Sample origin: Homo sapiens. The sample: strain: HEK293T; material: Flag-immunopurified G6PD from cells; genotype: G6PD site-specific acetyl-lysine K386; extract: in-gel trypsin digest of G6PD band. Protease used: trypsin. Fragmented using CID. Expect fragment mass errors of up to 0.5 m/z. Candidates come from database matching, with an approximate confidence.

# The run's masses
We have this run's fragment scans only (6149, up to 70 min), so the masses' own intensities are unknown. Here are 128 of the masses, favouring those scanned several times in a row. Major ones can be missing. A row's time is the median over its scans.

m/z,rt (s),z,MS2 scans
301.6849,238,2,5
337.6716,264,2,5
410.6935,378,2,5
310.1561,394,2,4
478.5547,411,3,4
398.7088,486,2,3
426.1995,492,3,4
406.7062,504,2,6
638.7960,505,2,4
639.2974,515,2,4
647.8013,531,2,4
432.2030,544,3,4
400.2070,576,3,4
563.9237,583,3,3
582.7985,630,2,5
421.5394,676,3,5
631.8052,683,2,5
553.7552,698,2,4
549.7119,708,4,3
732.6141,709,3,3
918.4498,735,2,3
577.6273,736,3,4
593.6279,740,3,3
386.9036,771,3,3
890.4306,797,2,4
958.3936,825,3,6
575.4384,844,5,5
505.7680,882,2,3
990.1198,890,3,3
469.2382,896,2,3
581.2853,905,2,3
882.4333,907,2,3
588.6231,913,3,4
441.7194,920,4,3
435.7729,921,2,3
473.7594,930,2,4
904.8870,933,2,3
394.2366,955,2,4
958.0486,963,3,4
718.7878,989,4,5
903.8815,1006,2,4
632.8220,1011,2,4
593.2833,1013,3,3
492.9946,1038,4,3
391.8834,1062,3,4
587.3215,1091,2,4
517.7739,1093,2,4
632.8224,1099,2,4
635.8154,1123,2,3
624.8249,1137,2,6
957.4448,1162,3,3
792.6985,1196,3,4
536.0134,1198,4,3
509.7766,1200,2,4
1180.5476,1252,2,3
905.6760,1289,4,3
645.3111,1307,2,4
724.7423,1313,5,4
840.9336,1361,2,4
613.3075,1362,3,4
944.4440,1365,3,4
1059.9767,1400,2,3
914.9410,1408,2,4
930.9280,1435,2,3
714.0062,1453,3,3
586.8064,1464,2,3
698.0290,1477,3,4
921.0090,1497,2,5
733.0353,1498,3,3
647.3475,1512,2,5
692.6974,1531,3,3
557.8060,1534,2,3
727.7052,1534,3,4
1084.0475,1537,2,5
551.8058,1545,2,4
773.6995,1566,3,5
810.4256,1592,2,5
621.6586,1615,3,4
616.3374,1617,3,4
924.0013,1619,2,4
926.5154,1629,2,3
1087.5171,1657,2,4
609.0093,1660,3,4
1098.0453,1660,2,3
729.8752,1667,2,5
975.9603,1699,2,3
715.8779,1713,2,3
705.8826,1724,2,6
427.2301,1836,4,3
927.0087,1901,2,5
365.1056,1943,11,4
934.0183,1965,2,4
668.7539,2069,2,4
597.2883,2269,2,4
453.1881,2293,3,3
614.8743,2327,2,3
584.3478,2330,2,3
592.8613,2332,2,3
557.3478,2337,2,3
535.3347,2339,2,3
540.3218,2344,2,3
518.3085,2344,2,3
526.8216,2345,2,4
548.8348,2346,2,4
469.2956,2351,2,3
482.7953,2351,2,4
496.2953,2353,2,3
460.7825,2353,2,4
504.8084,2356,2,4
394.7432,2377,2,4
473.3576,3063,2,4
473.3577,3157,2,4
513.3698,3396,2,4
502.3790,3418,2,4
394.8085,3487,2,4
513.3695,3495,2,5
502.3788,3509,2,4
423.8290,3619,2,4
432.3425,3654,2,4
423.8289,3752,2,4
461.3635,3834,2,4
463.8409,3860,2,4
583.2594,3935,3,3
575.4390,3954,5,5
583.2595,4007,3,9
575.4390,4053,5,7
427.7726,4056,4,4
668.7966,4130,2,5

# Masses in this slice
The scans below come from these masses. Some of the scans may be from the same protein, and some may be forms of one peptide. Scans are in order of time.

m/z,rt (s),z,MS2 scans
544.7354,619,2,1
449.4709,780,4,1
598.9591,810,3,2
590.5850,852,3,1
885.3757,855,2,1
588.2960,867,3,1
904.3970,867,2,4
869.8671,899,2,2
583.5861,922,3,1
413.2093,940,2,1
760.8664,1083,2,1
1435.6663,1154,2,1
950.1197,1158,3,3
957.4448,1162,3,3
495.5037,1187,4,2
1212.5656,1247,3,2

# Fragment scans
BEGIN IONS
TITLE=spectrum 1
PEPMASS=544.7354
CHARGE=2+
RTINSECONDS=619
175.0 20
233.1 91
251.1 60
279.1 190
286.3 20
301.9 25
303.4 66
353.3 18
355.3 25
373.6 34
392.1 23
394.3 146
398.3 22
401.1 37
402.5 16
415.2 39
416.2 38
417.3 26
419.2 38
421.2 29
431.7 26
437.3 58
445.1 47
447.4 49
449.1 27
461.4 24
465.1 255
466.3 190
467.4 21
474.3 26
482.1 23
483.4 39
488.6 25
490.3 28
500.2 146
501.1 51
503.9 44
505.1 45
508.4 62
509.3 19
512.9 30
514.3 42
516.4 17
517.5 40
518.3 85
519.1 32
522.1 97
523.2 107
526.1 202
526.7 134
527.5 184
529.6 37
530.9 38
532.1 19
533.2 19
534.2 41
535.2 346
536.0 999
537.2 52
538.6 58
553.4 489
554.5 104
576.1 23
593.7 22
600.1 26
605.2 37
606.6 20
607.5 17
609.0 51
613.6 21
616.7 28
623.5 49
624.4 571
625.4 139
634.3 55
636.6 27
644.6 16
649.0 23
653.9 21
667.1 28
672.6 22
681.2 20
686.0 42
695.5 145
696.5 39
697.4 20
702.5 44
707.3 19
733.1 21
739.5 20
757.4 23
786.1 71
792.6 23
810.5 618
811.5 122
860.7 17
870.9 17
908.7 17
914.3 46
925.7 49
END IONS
Candidates, best first: {"YDDAASYQR": "confident"}
Protein: Glucose-6-phosphate 1-dehydrogenase (G6PD, P11413)
Fragment annotation:
- y2+ +QR, 303.4
- y4+ +SY, 553.4
- y5+ +A, 624.4
- y6+ +A, 695.5
- y7+ +D, 810.5
- b2+ +YD, 279.1
- b3+ +D, 394.3
- b4+ +A, 465.1
- b5-H2O+, 518.3
- b6-H2O+, 605.2
- a2+, 251.1
- p-H2O++, 536.0
- b5-H2O+ iso1, 519.1
- y4+ iso1, 554.5
- y5+ iso1, 625.4
- y6+ iso1, 696.5
- y7+ iso1, 811.5

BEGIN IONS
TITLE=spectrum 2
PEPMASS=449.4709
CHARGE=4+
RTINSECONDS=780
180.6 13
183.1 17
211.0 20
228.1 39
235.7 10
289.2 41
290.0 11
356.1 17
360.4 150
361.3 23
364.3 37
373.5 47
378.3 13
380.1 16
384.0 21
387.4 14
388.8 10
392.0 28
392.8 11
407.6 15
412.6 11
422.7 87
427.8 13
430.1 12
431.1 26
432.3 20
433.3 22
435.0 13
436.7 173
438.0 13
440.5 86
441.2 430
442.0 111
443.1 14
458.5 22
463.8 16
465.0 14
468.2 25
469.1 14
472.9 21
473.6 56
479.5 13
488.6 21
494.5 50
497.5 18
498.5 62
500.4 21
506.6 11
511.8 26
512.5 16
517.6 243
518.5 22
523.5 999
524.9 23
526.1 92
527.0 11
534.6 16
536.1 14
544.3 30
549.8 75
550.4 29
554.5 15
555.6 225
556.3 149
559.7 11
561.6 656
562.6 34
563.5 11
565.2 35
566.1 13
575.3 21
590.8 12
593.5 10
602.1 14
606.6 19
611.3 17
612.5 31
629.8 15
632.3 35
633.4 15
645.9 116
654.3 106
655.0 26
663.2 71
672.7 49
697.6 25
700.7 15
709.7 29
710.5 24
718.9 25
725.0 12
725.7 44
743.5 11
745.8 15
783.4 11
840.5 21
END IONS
Candidates, best first: {"LNSHM(diox)NALHLGSQANR": "likely"}
Protein: Glucose-6-phosphate 1-dehydrogenase (G6PD, P11413), if the peptide is right
Fragment annotation:
- y2+ +NR, 289.2
- y3+ +A, 360.4
- y5+ +SQ, 575.3
- y6+ +G, 632.3
- y9++ +LHL, 498.5
- y14+++, 523.5
- y15+++ +N, 561.6
- b2+ +LN, 228.1
- b9++, 526.1
- b12++ +LGS, 654.3
- b12+++, 436.7
- y15-H2O+++ or y15-NH3+++, 555.6
- y3+ iso1, 361.3
- y6+ iso1, 633.4

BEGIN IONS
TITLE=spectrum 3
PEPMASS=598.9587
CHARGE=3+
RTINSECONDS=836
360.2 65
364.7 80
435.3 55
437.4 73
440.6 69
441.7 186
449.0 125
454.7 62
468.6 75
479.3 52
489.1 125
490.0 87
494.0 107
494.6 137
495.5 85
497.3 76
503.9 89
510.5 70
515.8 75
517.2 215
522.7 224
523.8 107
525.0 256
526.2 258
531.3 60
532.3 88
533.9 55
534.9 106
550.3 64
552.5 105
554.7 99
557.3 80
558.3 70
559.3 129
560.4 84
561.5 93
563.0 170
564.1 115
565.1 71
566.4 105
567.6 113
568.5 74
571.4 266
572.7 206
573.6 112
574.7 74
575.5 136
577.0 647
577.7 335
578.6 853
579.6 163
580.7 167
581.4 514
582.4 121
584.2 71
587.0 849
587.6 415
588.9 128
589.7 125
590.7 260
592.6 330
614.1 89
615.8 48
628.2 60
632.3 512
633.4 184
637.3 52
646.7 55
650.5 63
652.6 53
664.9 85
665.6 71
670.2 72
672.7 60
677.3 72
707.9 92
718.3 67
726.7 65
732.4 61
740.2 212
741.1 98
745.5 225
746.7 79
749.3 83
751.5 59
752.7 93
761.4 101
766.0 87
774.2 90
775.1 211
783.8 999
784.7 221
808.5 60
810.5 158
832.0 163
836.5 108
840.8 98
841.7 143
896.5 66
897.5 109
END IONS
Candidates, best first: {"LNSHM(diox)NALHLGSQANR": "probable"}
Protein: Glucose-6-phosphate 1-dehydrogenase (G6PD, P11413)
Fragment annotation:
- y3+ +ANR, 360.2
- y6+ +GSQ, 632.3
- y7+ +L, 745.5
- y10++ +ALH, 533.9
- y15++, 841.7
- y6+ iso1, 633.4

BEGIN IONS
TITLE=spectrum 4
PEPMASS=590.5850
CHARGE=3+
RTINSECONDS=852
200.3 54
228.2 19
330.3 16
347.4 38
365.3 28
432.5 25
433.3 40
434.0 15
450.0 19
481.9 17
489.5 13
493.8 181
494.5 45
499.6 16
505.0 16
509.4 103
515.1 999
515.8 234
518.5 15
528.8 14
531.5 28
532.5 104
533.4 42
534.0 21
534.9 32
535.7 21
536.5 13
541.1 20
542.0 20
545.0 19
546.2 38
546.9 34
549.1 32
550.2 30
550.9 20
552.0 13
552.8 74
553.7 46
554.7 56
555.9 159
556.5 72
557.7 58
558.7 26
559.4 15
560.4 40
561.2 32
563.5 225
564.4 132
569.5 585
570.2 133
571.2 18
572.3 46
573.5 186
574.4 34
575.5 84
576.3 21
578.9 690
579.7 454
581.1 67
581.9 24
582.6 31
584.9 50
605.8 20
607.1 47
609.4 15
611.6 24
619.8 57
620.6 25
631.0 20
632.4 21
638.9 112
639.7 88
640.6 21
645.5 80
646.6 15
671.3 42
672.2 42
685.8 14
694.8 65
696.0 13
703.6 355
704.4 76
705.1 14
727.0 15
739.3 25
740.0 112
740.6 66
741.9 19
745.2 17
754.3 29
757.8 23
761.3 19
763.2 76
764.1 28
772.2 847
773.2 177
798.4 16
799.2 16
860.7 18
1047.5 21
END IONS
Candidates, best first: {"NIHESC(cam)M(ox)SQIGWNR with a sodium ion in place of a proton (+21.982 Da) (unlocalised)": "probable"}
Protein: Glucose-6-phosphate 1-dehydrogenase (G6PD, P11413)
Fragment annotation:
- y5+, 645.5
- y11++, 703.6
- y12++ +H, 772.2
- b6+, 763.2
- b9++ +M(ox)SQ, 563.5
- y12+++ or y4-NH3+, 515.1
- y5+ iso1, 646.6
- b6+ iso1, 764.1

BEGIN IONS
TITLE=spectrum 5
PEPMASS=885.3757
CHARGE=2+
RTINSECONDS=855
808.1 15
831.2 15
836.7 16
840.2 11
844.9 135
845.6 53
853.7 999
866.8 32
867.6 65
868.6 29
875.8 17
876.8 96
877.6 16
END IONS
Candidates, best first: {"NIHESC(cam)M(ox)SQIGWNR + a sodium ion in place of a proton (+21.982 Da) (site open)": "unlikely"}
Protein: Glucose-6-phosphate 1-dehydrogenase (G6PD, P11413), if the peptide is right
Fragment annotation: no assignments

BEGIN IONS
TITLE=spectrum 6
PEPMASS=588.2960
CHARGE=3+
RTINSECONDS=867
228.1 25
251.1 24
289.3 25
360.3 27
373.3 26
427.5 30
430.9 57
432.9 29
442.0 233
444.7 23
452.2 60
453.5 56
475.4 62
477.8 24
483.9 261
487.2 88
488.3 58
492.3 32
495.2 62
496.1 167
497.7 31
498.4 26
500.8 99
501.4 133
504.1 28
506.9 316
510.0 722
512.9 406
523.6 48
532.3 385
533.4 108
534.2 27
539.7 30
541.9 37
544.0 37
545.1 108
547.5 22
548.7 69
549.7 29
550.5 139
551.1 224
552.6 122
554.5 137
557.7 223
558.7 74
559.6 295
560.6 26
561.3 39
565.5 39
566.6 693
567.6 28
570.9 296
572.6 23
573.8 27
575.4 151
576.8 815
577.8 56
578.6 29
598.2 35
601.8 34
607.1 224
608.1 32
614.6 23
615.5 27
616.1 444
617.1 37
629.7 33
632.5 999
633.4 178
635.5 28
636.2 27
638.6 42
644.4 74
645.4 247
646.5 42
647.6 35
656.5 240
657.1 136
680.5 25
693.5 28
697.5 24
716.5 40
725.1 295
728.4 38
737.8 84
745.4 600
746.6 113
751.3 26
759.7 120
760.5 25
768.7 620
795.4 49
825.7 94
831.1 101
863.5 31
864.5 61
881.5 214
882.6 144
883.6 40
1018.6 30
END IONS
Relative to scan 3, the neutral mass is about 31.99 Da lighter. Shared peaks include scan 3's y3+, y6+ and y7+. Shifted by that mass, divided by the ion's charge: scan 3's y15++ to 825.7.
Candidates, best first: {"LNSHMNALHLGSQANR": "confident"}
Protein: Glucose-6-phosphate 1-dehydrogenase (G6PD, P11413)
Fragment annotation:
- y2+ +NR, 289.3
- y3+ +A, 360.3
- y5+ +SQ, 575.4
- y6+ +G, 632.5
- y7+ +L, 745.4
- y8++ +H, 442.0
- y9++ +L, 498.4
- y12++ +MNA, 656.5
- y13++ +H, 725.1
- y13+++, 483.9
- y14++ +S, 768.7
- y14+++, 512.9
- y15++ +N, 825.7
- b6+, 697.5
- b8+ +AL, 881.5
- b9+ +H, 1018.6
- b9++, 510.0
- b10++ +L, 566.6
- b9-H2O++, 500.8
- y6+ iso1, 633.4

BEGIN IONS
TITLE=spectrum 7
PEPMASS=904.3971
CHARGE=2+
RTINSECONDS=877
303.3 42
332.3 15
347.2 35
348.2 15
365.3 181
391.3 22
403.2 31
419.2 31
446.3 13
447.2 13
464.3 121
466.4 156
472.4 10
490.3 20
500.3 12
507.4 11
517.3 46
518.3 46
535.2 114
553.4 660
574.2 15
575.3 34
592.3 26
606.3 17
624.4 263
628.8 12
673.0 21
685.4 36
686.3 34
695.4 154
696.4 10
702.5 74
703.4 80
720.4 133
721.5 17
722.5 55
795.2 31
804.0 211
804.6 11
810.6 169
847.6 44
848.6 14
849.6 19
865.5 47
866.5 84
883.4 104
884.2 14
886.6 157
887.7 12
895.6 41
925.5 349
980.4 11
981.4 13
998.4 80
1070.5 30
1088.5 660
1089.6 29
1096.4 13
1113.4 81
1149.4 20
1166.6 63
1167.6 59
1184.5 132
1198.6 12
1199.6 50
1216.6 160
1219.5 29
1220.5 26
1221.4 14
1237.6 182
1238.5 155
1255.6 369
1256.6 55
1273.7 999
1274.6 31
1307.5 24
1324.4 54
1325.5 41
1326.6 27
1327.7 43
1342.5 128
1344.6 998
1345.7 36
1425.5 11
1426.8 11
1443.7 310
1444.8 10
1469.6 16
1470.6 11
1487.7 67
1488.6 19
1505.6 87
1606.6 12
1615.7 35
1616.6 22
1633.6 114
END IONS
Compared with scan 1, this peptide measures about 719.32 Da heavier. Recurring here: scan 1's y2+, y4+, y5+, y6+ and y7+. Shifted by that mass: that scan's b2+ to 998.4 (b9+ here), b3+ to 1113.4 (b10+ here), b4+ to 1184.5 (b11+ here).
Candidates, best first: {"NSYVAGQYDDAASYQR": "confident"}
Protein: Glucose-6-phosphate 1-dehydrogenase (G6PD, P11413)
Fragment annotation:
- y2+ +QR, 303.3
- y3+ +Y, 466.4
- y4+ +S, 553.4
- y5+ +A, 624.4
- y6+ +A, 695.4
- y7+ +D, 810.6
- y8+ +D, 925.5
- y9+ +Y, 1088.5
- y10+ +Q, 1216.6
- y11+ +G, 1273.7
- y12+ +A, 1344.6
- y12++, 673.0
- y13+ +V, 1443.7
- y13++, 722.5
- y14++ +Y, 804.0
- y15++ +S, 847.6
- b3+ +NSY, 365.3
- b4+ +V, 464.3
- b5+ +A, 535.2
- b6+ +G, 592.3
- b7+ +Q, 720.4
- b8+ +Y, 883.4
- b9+ +D, 998.4
- b10+ +D, 1113.4
- b11+ +A, 1184.5
- b12+ +A, 1255.6
- b13+ +S, 1342.5
- b14+ +Y, 1505.6
- y9-H2O+, 1070.5
- y10-NH3+, 1199.6
- y12-NH3+, 1327.7
- b3-H2O+, 347.2
- b5-H2O+, 517.3
- b6-NH3+, 575.3
- b7-H2O+, 702.5
- b7-NH3+, 703.4
- b8-H2O+, 865.5
- b8-NH3+, 866.5
- b11-H2O+, 1166.6
- b12-H2O+, 1237.6
- b14-H2O+, 1487.7
- b15-H2O+, 1615.7
- p-H2O++, 895.6
- y6+ iso1, 696.4
- b7+ iso1, 721.5
- b8+ iso1, 884.2
- y9+ iso1, 1089.6
- y11+ iso1, 1274.6
- y12+ iso1, 1345.7
- y13+ iso1, 1444.8
- b15-H2O+ iso1, 1616.6

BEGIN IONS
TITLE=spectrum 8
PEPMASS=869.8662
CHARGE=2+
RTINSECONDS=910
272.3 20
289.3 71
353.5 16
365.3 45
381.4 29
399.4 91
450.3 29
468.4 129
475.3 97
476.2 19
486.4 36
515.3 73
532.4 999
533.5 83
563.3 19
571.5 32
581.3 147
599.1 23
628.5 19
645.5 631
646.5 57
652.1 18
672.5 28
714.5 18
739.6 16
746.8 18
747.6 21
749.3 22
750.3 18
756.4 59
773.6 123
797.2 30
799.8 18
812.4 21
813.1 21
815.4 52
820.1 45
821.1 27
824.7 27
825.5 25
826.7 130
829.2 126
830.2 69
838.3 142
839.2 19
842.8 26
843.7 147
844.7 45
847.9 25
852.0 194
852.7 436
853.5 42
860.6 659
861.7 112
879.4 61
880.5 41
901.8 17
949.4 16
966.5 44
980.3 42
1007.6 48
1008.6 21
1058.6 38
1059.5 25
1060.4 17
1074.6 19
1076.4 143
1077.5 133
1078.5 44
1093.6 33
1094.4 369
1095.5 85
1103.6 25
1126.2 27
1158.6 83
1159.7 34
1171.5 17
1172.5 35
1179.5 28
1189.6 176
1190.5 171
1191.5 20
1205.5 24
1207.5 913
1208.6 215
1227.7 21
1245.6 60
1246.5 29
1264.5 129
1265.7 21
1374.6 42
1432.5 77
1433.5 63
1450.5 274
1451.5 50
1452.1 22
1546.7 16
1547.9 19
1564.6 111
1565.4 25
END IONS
Candidates, best first: {"NIHESC(triox)M(ox)SQIGWNR": "probable"}
Protein: Glucose-6-phosphate 1-dehydrogenase (G6PD, P11413)
Fragment annotation:
- y2+ +NR, 289.3
- y3+ +W, 475.3
- y4+ +G, 532.4
- y5+ +I, 645.5
- y6+ +Q, 773.6
- y7+ +S, 860.6
- y8+ +M(ox), 1007.6
- y9+ +C(triox), 1158.6
- y10+ +S, 1245.6
- y11+ +E, 1374.6
- y13++ +IH, 813.1
- b3+ +NIH, 365.3
- b5+ +ES, 581.3
- b7+ +C(triox)M(ox), 879.4
- b8+ +S, 966.5
- b9+ +Q, 1094.4
- b10+ +I, 1207.5
- b11+ +G, 1264.5
- b12+ +W, 1450.5
- b13+ +N, 1564.6
- y4-NH3+, 515.3
- y10-H2O+, 1227.7
- b5-H2O+, 563.3
- b9-H2O+, 1076.4
- b10-H2O+, 1189.6
- b12-H2O+, 1432.5
- b13-H2O+, 1546.7
- a10+, 1179.5
- y4+ iso1, 533.5
- y5+ iso1, 646.5
- y7+ iso1, 861.7
- b7+ iso1, 880.5
- y8+ iso1, 1008.6
- b9+ iso1, 1095.5
- y9+ iso1, 1159.7
- b10+ iso1, 1208.6
- b12+ iso1, 1451.5

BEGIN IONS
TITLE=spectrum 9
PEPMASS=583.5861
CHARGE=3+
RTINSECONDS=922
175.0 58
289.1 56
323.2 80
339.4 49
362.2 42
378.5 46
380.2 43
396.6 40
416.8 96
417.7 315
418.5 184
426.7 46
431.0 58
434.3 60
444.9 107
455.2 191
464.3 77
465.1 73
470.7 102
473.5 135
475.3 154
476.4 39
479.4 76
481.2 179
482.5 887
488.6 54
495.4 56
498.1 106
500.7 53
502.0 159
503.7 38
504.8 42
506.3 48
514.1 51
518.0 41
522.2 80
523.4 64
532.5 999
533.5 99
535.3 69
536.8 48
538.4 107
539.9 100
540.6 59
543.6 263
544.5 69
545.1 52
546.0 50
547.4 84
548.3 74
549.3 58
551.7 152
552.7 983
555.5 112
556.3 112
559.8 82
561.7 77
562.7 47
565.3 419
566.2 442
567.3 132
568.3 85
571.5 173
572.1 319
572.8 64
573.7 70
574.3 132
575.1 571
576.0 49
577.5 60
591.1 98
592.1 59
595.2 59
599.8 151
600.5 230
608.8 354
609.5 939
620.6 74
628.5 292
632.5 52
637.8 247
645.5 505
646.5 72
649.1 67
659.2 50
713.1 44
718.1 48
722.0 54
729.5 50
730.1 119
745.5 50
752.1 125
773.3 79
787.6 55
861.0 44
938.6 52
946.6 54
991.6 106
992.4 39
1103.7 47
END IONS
Relative to scan 8, the neutral mass is about 10.02 Da heavier. Shared peaks include scan 8's y2+, y3+, y4+ and y5+.
Candidates, best first: {"N(deam)IHESC(cam)M(ox)SQIGWNR": "probable", "NIHESC(cam)M(ox)SQ(deam)IGWNR": "unlikely"}
The peaks do not settle the modification site.
Protein: Glucose-6-phosphate 1-dehydrogenase (G6PD, P11413)
Fragment annotation (best match):
- y2+ +NR, 289.1
- y3+ +W, 475.3
- y4+ +G, 532.5
- y5+ +I, 645.5
- y7++ +SQ, 431.0
- b9++, 552.7
- b10++ +I, 609.5
- b11++ +G, 637.8
- y12-H2O++, 752.1
- b5-NH3+, 565.3
- b10-H2O++, 600.5
- y3+ iso1, 476.4
- y4+ iso1, 533.5
- y5+ iso1, 646.5

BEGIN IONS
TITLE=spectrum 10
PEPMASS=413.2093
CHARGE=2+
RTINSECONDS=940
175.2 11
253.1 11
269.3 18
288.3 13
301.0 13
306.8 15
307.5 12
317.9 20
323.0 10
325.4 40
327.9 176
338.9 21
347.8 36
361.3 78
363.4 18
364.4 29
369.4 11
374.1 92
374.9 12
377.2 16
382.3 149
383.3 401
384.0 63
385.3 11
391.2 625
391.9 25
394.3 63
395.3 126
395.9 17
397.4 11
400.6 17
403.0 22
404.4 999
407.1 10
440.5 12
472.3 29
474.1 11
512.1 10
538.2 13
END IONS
Candidates, best first: {"MAMGLFR": "unlikely"}
Protein: Inositol 1,4,5-trisphosphate receptor-interacting protein (ITPRIP, Q8IWB1), if the peptide is right
Fragment annotation:
- y6++, 347.8
- b4+, 391.2
- p-H2O++, 404.4

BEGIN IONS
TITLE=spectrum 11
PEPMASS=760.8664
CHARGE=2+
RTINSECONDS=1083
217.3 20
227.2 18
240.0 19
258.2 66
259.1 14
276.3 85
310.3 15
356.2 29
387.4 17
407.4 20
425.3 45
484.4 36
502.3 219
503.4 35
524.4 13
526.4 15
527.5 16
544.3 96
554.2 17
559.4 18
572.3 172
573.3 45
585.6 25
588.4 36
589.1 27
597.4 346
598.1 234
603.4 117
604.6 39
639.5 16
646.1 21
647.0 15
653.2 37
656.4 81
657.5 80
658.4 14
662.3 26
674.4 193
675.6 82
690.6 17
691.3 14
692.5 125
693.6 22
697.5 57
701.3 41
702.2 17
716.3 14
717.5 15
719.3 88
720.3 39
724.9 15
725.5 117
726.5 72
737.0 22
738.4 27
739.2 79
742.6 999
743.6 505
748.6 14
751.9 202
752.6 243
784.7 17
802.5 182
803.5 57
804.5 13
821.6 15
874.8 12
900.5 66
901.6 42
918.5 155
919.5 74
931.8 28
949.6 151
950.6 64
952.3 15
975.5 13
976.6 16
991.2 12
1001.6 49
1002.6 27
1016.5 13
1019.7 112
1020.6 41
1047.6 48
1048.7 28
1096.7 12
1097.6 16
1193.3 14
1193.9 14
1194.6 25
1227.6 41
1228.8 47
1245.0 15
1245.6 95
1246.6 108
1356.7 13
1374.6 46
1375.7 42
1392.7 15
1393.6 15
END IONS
Candidates, best first: {"(pyro)-QSEPFFKATPEEK": "confident"}
Protein: Glucose-6-phosphate 1-dehydrogenase (G6PD, P11413)
Fragment annotation:
- y2+ +EK, 276.3
- y4+ +PE, 502.3
- y5+ +T, 603.4
- y6+ +A, 674.4
- y7+ +K, 802.5
- y8+ +F, 949.6
- y10++ +PF, 597.4
- b4+, 425.3
- b5+ +F, 572.3
- b6+ +F, 719.3
- b8+ +KA, 918.5
- b9+ +T, 1019.7
- b11+ +PE, 1245.6
- b12+ +E, 1374.6
- y2-H2O+, 258.2
- y4-H2O+, 484.4
- y6-H2O+, 656.4
- y10-H2O++, 588.4
- b6-H2O+, 701.3
- b8-H2O+, 900.5
- b9-H2O+, 1001.6
- b11-H2O+, 1227.6
- a5+, 544.3
- p-H2O++, 751.9
- y4+ iso1, 503.4
- b5+ iso1, 573.3
- y5+ iso1, 604.6
- y6+ iso1, 675.6
- b6-H2O+ iso1, 702.2
- b6+ iso1, 720.3
- y7+ iso1, 803.5
- b8+ iso1, 919.5
- y8+ iso1, 950.6
- b9+ iso1, 1020.6
- b12+ iso1, 1375.7

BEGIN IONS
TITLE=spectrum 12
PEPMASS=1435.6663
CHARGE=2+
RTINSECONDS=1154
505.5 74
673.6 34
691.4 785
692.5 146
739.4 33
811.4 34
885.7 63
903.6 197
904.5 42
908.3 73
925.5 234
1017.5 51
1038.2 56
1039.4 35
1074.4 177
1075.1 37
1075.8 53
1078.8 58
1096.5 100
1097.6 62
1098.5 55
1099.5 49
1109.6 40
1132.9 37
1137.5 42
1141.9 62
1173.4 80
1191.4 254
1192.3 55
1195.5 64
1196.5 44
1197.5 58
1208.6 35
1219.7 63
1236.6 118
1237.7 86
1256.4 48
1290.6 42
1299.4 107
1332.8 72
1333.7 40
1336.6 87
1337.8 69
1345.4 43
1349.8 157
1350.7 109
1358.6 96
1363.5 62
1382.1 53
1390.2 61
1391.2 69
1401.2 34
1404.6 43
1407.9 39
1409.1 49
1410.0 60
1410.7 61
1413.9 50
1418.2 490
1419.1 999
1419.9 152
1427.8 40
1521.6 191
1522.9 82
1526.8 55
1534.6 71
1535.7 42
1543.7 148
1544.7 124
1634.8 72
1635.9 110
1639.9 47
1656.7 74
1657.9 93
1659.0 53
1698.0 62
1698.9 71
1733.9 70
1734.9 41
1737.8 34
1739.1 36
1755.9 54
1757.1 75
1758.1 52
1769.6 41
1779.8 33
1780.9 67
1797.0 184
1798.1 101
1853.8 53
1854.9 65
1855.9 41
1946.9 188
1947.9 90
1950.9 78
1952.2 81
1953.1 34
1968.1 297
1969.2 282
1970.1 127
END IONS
Candidates, best first: unknown

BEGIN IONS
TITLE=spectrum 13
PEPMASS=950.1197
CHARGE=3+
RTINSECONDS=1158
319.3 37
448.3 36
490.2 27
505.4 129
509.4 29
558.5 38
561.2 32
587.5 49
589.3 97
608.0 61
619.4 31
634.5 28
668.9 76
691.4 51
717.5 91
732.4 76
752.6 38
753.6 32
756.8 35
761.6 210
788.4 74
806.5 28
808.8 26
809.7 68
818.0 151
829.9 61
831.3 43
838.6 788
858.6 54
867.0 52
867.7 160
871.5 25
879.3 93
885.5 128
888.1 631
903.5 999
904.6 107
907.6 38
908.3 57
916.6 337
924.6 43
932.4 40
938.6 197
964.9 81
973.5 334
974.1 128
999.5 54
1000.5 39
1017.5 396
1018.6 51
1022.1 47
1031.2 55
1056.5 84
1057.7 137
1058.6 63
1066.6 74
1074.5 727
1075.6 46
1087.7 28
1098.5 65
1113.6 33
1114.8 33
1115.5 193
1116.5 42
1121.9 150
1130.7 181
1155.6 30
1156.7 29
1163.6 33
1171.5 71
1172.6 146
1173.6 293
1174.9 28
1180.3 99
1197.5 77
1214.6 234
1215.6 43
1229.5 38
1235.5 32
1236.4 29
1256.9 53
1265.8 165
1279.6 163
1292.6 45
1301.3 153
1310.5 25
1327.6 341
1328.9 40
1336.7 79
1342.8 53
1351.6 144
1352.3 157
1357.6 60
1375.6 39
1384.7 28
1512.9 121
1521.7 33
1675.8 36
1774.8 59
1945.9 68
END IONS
Candidates, best first: {"C(cam)ISEVQANNVVLGQYVGNPDGEGEATK": "confident"}
Protein: Glucose-6-phosphate 1-dehydrogenase (G6PD, P11413)
Fragment annotation:
- y3+ +ATK, 319.3
- y4+ +E, 448.3
- y5+ +G, 505.4
- y7+ +GE, 691.4
- y8+ +D, 806.5
- y9+ +P, 903.5
- y10+ +N, 1017.5
- y11+ +G, 1074.5
- y12+ +V, 1173.6
- y12++, 587.5
- y13+ +Y, 1336.7
- y13++, 668.9
- y15+ +GQ, 1521.7
- y15++, 761.6
- y16++ +L, 818.0
- y17++ +V, 867.7
- y19++ +NV, 974.1
- y20++ +N, 1031.2
- y21++ +A, 1066.6
- y22++ +Q, 1130.7
- y23++ +V, 1180.3
- b4+, 490.2
- b5+ +V, 589.3
- b6+ +Q, 717.5
- b10+, 1115.5
- b11+ +V, 1214.6
- b12+ +L, 1327.6
- b13+ +G, 1384.7
- b14+ +Q, 1512.9
- b15+ +Y, 1675.8
- b15++, 838.6
- b16+ +V, 1774.8
- b16++, 888.1
- b17++ +G, 916.6
- b18+ +N, 1945.9
- b18++, 973.5
- b22++, 1172.6
- b24++ +GE, 1265.8
- b25++ +A, 1301.3
- b26++ +T, 1351.6
- y11-H2O+, 1056.5
- y12-H2O+, 1155.6
- y21-H2O++, 1057.7
- b10-NH3+, 1098.5
- b22-H2O++, 1163.6
- y9-H2O+ or b8-NH3+, 885.5
- y25-NH3++ or y25-H2O++, 1279.6
- y9+ iso1, 904.6
- y10+ iso1, 1018.6
- y11+ iso1, 1075.6
- b10+ iso1, 1116.5
- b11+ iso1, 1215.6

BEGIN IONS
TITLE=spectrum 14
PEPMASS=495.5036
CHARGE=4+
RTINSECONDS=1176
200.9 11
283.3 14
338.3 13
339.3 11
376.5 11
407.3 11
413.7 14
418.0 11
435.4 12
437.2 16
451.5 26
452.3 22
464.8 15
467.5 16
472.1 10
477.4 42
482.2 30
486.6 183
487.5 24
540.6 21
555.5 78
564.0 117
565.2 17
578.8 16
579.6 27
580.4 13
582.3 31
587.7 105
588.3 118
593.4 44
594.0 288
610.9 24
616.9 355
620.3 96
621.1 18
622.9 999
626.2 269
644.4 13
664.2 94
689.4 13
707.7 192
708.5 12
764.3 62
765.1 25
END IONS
Candidates, best first: {"LSNHISSLFREDQ(deam)IYR": "likely"}
Protein: Glucose-6-phosphate 1-dehydrogenase (G6PD, P11413), if the peptide is right
Fragment annotation:
- y8++, 564.0
- y10++ +SL, 664.2
- y11++ +S, 707.7
- y12++ +I, 764.3
- y14+++ +NH, 594.0
- y15+++ +S, 622.9
- y15-H2O+++, 616.9

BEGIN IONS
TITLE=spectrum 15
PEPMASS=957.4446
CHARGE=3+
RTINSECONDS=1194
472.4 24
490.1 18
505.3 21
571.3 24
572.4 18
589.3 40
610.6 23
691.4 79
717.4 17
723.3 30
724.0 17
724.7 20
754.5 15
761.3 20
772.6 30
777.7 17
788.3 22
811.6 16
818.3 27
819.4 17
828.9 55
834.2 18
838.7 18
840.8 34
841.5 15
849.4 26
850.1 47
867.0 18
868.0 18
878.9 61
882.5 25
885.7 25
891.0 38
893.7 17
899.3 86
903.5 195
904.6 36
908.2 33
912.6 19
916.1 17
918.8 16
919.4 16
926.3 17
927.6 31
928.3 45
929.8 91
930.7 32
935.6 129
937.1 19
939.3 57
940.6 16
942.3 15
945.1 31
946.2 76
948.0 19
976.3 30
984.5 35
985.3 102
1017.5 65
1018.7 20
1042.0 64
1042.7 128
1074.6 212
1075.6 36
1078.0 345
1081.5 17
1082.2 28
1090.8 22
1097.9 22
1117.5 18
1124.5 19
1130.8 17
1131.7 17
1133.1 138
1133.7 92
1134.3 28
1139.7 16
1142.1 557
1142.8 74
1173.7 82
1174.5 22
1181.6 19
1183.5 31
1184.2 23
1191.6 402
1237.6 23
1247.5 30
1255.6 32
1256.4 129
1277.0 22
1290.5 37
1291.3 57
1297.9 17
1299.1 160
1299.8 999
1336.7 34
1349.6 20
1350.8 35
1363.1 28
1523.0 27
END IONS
Candidates, best first: not identified

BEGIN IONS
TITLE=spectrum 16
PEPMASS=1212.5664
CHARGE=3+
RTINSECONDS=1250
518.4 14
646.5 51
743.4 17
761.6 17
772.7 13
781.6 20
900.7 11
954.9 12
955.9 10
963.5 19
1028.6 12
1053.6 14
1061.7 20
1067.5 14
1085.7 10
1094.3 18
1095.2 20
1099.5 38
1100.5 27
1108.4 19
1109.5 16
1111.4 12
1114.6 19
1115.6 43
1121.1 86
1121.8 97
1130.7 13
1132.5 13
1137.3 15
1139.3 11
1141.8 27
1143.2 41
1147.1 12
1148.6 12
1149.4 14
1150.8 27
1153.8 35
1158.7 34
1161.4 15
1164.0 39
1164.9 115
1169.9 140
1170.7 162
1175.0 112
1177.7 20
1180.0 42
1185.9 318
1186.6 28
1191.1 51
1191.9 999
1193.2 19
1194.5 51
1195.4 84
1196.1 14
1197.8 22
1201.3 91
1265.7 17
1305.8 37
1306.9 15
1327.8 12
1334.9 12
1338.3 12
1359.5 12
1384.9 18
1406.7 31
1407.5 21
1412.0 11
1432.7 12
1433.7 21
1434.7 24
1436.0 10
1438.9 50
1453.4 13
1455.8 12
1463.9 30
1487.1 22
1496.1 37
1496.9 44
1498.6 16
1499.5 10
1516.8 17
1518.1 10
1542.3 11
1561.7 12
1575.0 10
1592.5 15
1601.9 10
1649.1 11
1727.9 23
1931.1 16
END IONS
Candidates, best first: {"DVM(ox)QNHLLQMLC(cam)LVAM(diox)EKPASTNSDDVRDEK": "unlikely", "DVM(ox)QNHLLQM(diox)LC(cam)LVAMEKPASTNSDDVRDEK": "unlikely", "DVMQNHLLQM(ox)LC(cam)LVAM(diox)EKPASTNSDDVRDEK": "unlikely"}
The peaks do not settle the modification site.
Protein: Glucose-6-phosphate 1-dehydrogenase (G6PD, P11413), if the peptide is right
Fragment annotation (best match):
- y5+, 646.5
- y13+, 1433.7
- b19++, 1150.8
- b20++ +A, 1185.9
- b29+++, 1121.1
- b30+++ +E, 1164.0
- b19-H2O++, 1141.8

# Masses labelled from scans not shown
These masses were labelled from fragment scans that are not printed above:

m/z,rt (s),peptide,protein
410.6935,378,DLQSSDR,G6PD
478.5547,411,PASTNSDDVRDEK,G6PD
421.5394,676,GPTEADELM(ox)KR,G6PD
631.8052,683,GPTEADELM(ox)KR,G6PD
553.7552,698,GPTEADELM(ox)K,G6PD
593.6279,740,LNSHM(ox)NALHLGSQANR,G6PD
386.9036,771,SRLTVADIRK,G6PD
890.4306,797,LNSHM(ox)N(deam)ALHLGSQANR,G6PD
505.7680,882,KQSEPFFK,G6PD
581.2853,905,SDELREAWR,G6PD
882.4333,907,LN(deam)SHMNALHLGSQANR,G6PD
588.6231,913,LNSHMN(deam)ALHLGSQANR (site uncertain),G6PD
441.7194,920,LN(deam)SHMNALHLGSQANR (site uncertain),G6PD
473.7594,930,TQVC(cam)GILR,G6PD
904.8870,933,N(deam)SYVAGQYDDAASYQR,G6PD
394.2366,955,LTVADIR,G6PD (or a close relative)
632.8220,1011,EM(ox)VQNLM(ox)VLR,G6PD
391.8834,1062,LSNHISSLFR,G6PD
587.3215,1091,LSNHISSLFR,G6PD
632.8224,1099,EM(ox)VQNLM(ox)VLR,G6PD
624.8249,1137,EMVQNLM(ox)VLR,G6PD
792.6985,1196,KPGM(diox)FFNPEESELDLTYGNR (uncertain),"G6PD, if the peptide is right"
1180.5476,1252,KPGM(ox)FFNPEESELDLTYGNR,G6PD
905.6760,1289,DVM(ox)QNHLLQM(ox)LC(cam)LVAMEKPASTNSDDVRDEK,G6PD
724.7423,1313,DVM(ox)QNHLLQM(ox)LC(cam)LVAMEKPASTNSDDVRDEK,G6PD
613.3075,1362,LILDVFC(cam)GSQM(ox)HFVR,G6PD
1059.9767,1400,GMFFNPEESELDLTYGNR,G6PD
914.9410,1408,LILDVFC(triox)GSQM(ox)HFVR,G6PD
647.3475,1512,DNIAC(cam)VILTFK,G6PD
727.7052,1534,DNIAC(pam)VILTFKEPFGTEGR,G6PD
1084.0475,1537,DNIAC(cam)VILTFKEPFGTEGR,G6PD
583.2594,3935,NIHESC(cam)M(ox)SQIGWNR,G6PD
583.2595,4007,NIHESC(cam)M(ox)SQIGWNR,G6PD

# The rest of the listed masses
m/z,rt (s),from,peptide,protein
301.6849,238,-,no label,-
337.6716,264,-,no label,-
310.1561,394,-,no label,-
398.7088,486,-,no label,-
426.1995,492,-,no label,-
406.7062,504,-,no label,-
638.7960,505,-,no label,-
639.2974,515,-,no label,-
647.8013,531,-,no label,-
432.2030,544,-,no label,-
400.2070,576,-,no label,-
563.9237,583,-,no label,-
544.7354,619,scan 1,YDDAASYQR,G6PD
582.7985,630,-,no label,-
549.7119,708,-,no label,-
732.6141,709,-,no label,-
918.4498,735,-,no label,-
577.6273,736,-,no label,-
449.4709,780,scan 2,LNSHM(diox)NALHLGSQANR (uncertain),"G6PD, if the peptide is right"
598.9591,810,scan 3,LNSHM(diox)NALHLGSQANR,G6PD
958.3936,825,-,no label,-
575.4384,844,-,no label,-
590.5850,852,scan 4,NIHESC(cam)M(ox)SQIGWNR with a sodium ion in place of a proton (+21.982 Da) (unlocalised),G6PD
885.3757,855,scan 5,"NIHESC(cam)M(ox)SQIGWNR plus a sodium ion in place of a proton (+21.982 Da), site not determined (only a guess)","G6PD, if the peptide is right"
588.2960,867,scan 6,LNSHMNALHLGSQANR,G6PD
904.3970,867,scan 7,NSYVAGQYDDAASYQR,G6PD
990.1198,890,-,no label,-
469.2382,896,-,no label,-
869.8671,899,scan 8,NIHESC(triox)M(ox)SQIGWNR,G6PD
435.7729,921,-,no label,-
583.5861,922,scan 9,N(deam)IHESC(cam)M(ox)SQIGWNR (site uncertain),G6PD
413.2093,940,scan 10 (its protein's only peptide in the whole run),MAMGLFR (only a guess),"ITPRIP, if the peptide is right (rests on one peptide)"
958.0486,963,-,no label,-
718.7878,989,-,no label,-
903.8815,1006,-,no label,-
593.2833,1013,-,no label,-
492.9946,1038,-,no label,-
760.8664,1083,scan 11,(pyro)-QSEPFFKATPEEK,G6PD
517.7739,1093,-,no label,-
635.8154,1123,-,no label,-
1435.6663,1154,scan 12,no label,-
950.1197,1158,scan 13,C(cam)ISEVQANNVVLGQYVGNPDGEGEATK,G6PD
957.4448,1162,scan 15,no label,-
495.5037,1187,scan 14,LSNHISSLFREDQ(deam)IYR (uncertain),"G6PD, if the peptide is right"
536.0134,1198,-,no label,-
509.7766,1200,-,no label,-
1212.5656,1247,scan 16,DVM(ox)QNHLLQMLC(cam)LVAM(diox)EKPASTNSDDVRDEK (only a guess),"G6PD, if the peptide is right"
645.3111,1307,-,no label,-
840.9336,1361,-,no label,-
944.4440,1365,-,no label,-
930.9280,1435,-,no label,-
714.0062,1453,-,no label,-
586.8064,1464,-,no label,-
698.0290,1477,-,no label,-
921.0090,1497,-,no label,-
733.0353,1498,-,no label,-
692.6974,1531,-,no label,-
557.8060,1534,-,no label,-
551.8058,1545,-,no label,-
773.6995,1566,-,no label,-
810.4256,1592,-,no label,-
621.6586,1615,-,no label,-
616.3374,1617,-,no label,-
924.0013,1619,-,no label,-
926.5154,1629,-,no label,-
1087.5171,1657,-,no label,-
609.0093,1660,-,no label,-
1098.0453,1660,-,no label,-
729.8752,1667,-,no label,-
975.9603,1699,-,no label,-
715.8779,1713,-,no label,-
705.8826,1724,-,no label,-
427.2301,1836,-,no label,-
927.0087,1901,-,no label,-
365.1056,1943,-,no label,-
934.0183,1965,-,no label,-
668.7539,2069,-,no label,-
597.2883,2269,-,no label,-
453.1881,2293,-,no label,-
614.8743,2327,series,"likely an ethoxylated polymer, in a series with steps of C2H4O",-
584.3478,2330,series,"likely an ethoxylated polymer, in a series with steps of C2H4O",-
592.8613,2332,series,"likely an ethoxylated polymer, in a series with steps of C2H4O",-
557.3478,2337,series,"likely an ethoxylated polymer, in a series with steps of C2H4O",-
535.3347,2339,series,"likely an ethoxylated polymer, in a series with steps of C2H4O",-
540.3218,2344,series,"likely an ethoxylated polymer, in a series with steps of C2H4O",-
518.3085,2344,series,"likely an ethoxylated polymer, in a series with steps of C2H4O",-
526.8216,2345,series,"likely an ethoxylated polymer, in a series with steps of C2H4O",-
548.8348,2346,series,"likely an ethoxylated polymer, in a series with steps of C2H4O",-
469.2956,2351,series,"likely an ethoxylated polymer, in a series with steps of C2H4O",-
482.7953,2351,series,"likely an ethoxylated polymer, in a series with steps of C2H4O",-
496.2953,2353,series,"likely an ethoxylated polymer, in a series with steps of C2H4O",-
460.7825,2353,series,"likely an ethoxylated polymer, in a series with steps of C2H4O",-
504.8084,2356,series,"likely an ethoxylated polymer, in a series with steps of C2H4O",-
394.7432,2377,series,"likely an ethoxylated polymer, in a series with steps of C2H4O",-
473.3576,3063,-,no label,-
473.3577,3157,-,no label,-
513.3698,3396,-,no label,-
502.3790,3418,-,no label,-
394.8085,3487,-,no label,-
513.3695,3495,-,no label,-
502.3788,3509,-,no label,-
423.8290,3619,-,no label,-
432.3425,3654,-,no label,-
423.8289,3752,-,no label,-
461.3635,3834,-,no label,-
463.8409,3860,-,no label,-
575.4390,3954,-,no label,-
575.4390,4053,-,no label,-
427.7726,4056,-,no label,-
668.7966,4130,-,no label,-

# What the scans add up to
- Scans 1, 3, 4, 6, 7, 8, 9, 11 and 13: 6 peptides of Glucose-6-phosphate 1-dehydrogenase (G6PD, P11413). These scans cover residues 83-95, 105-136, 153-166 and 294-320 of its 515 residues. Scans 2, 5, 14 and 16 may belong here too.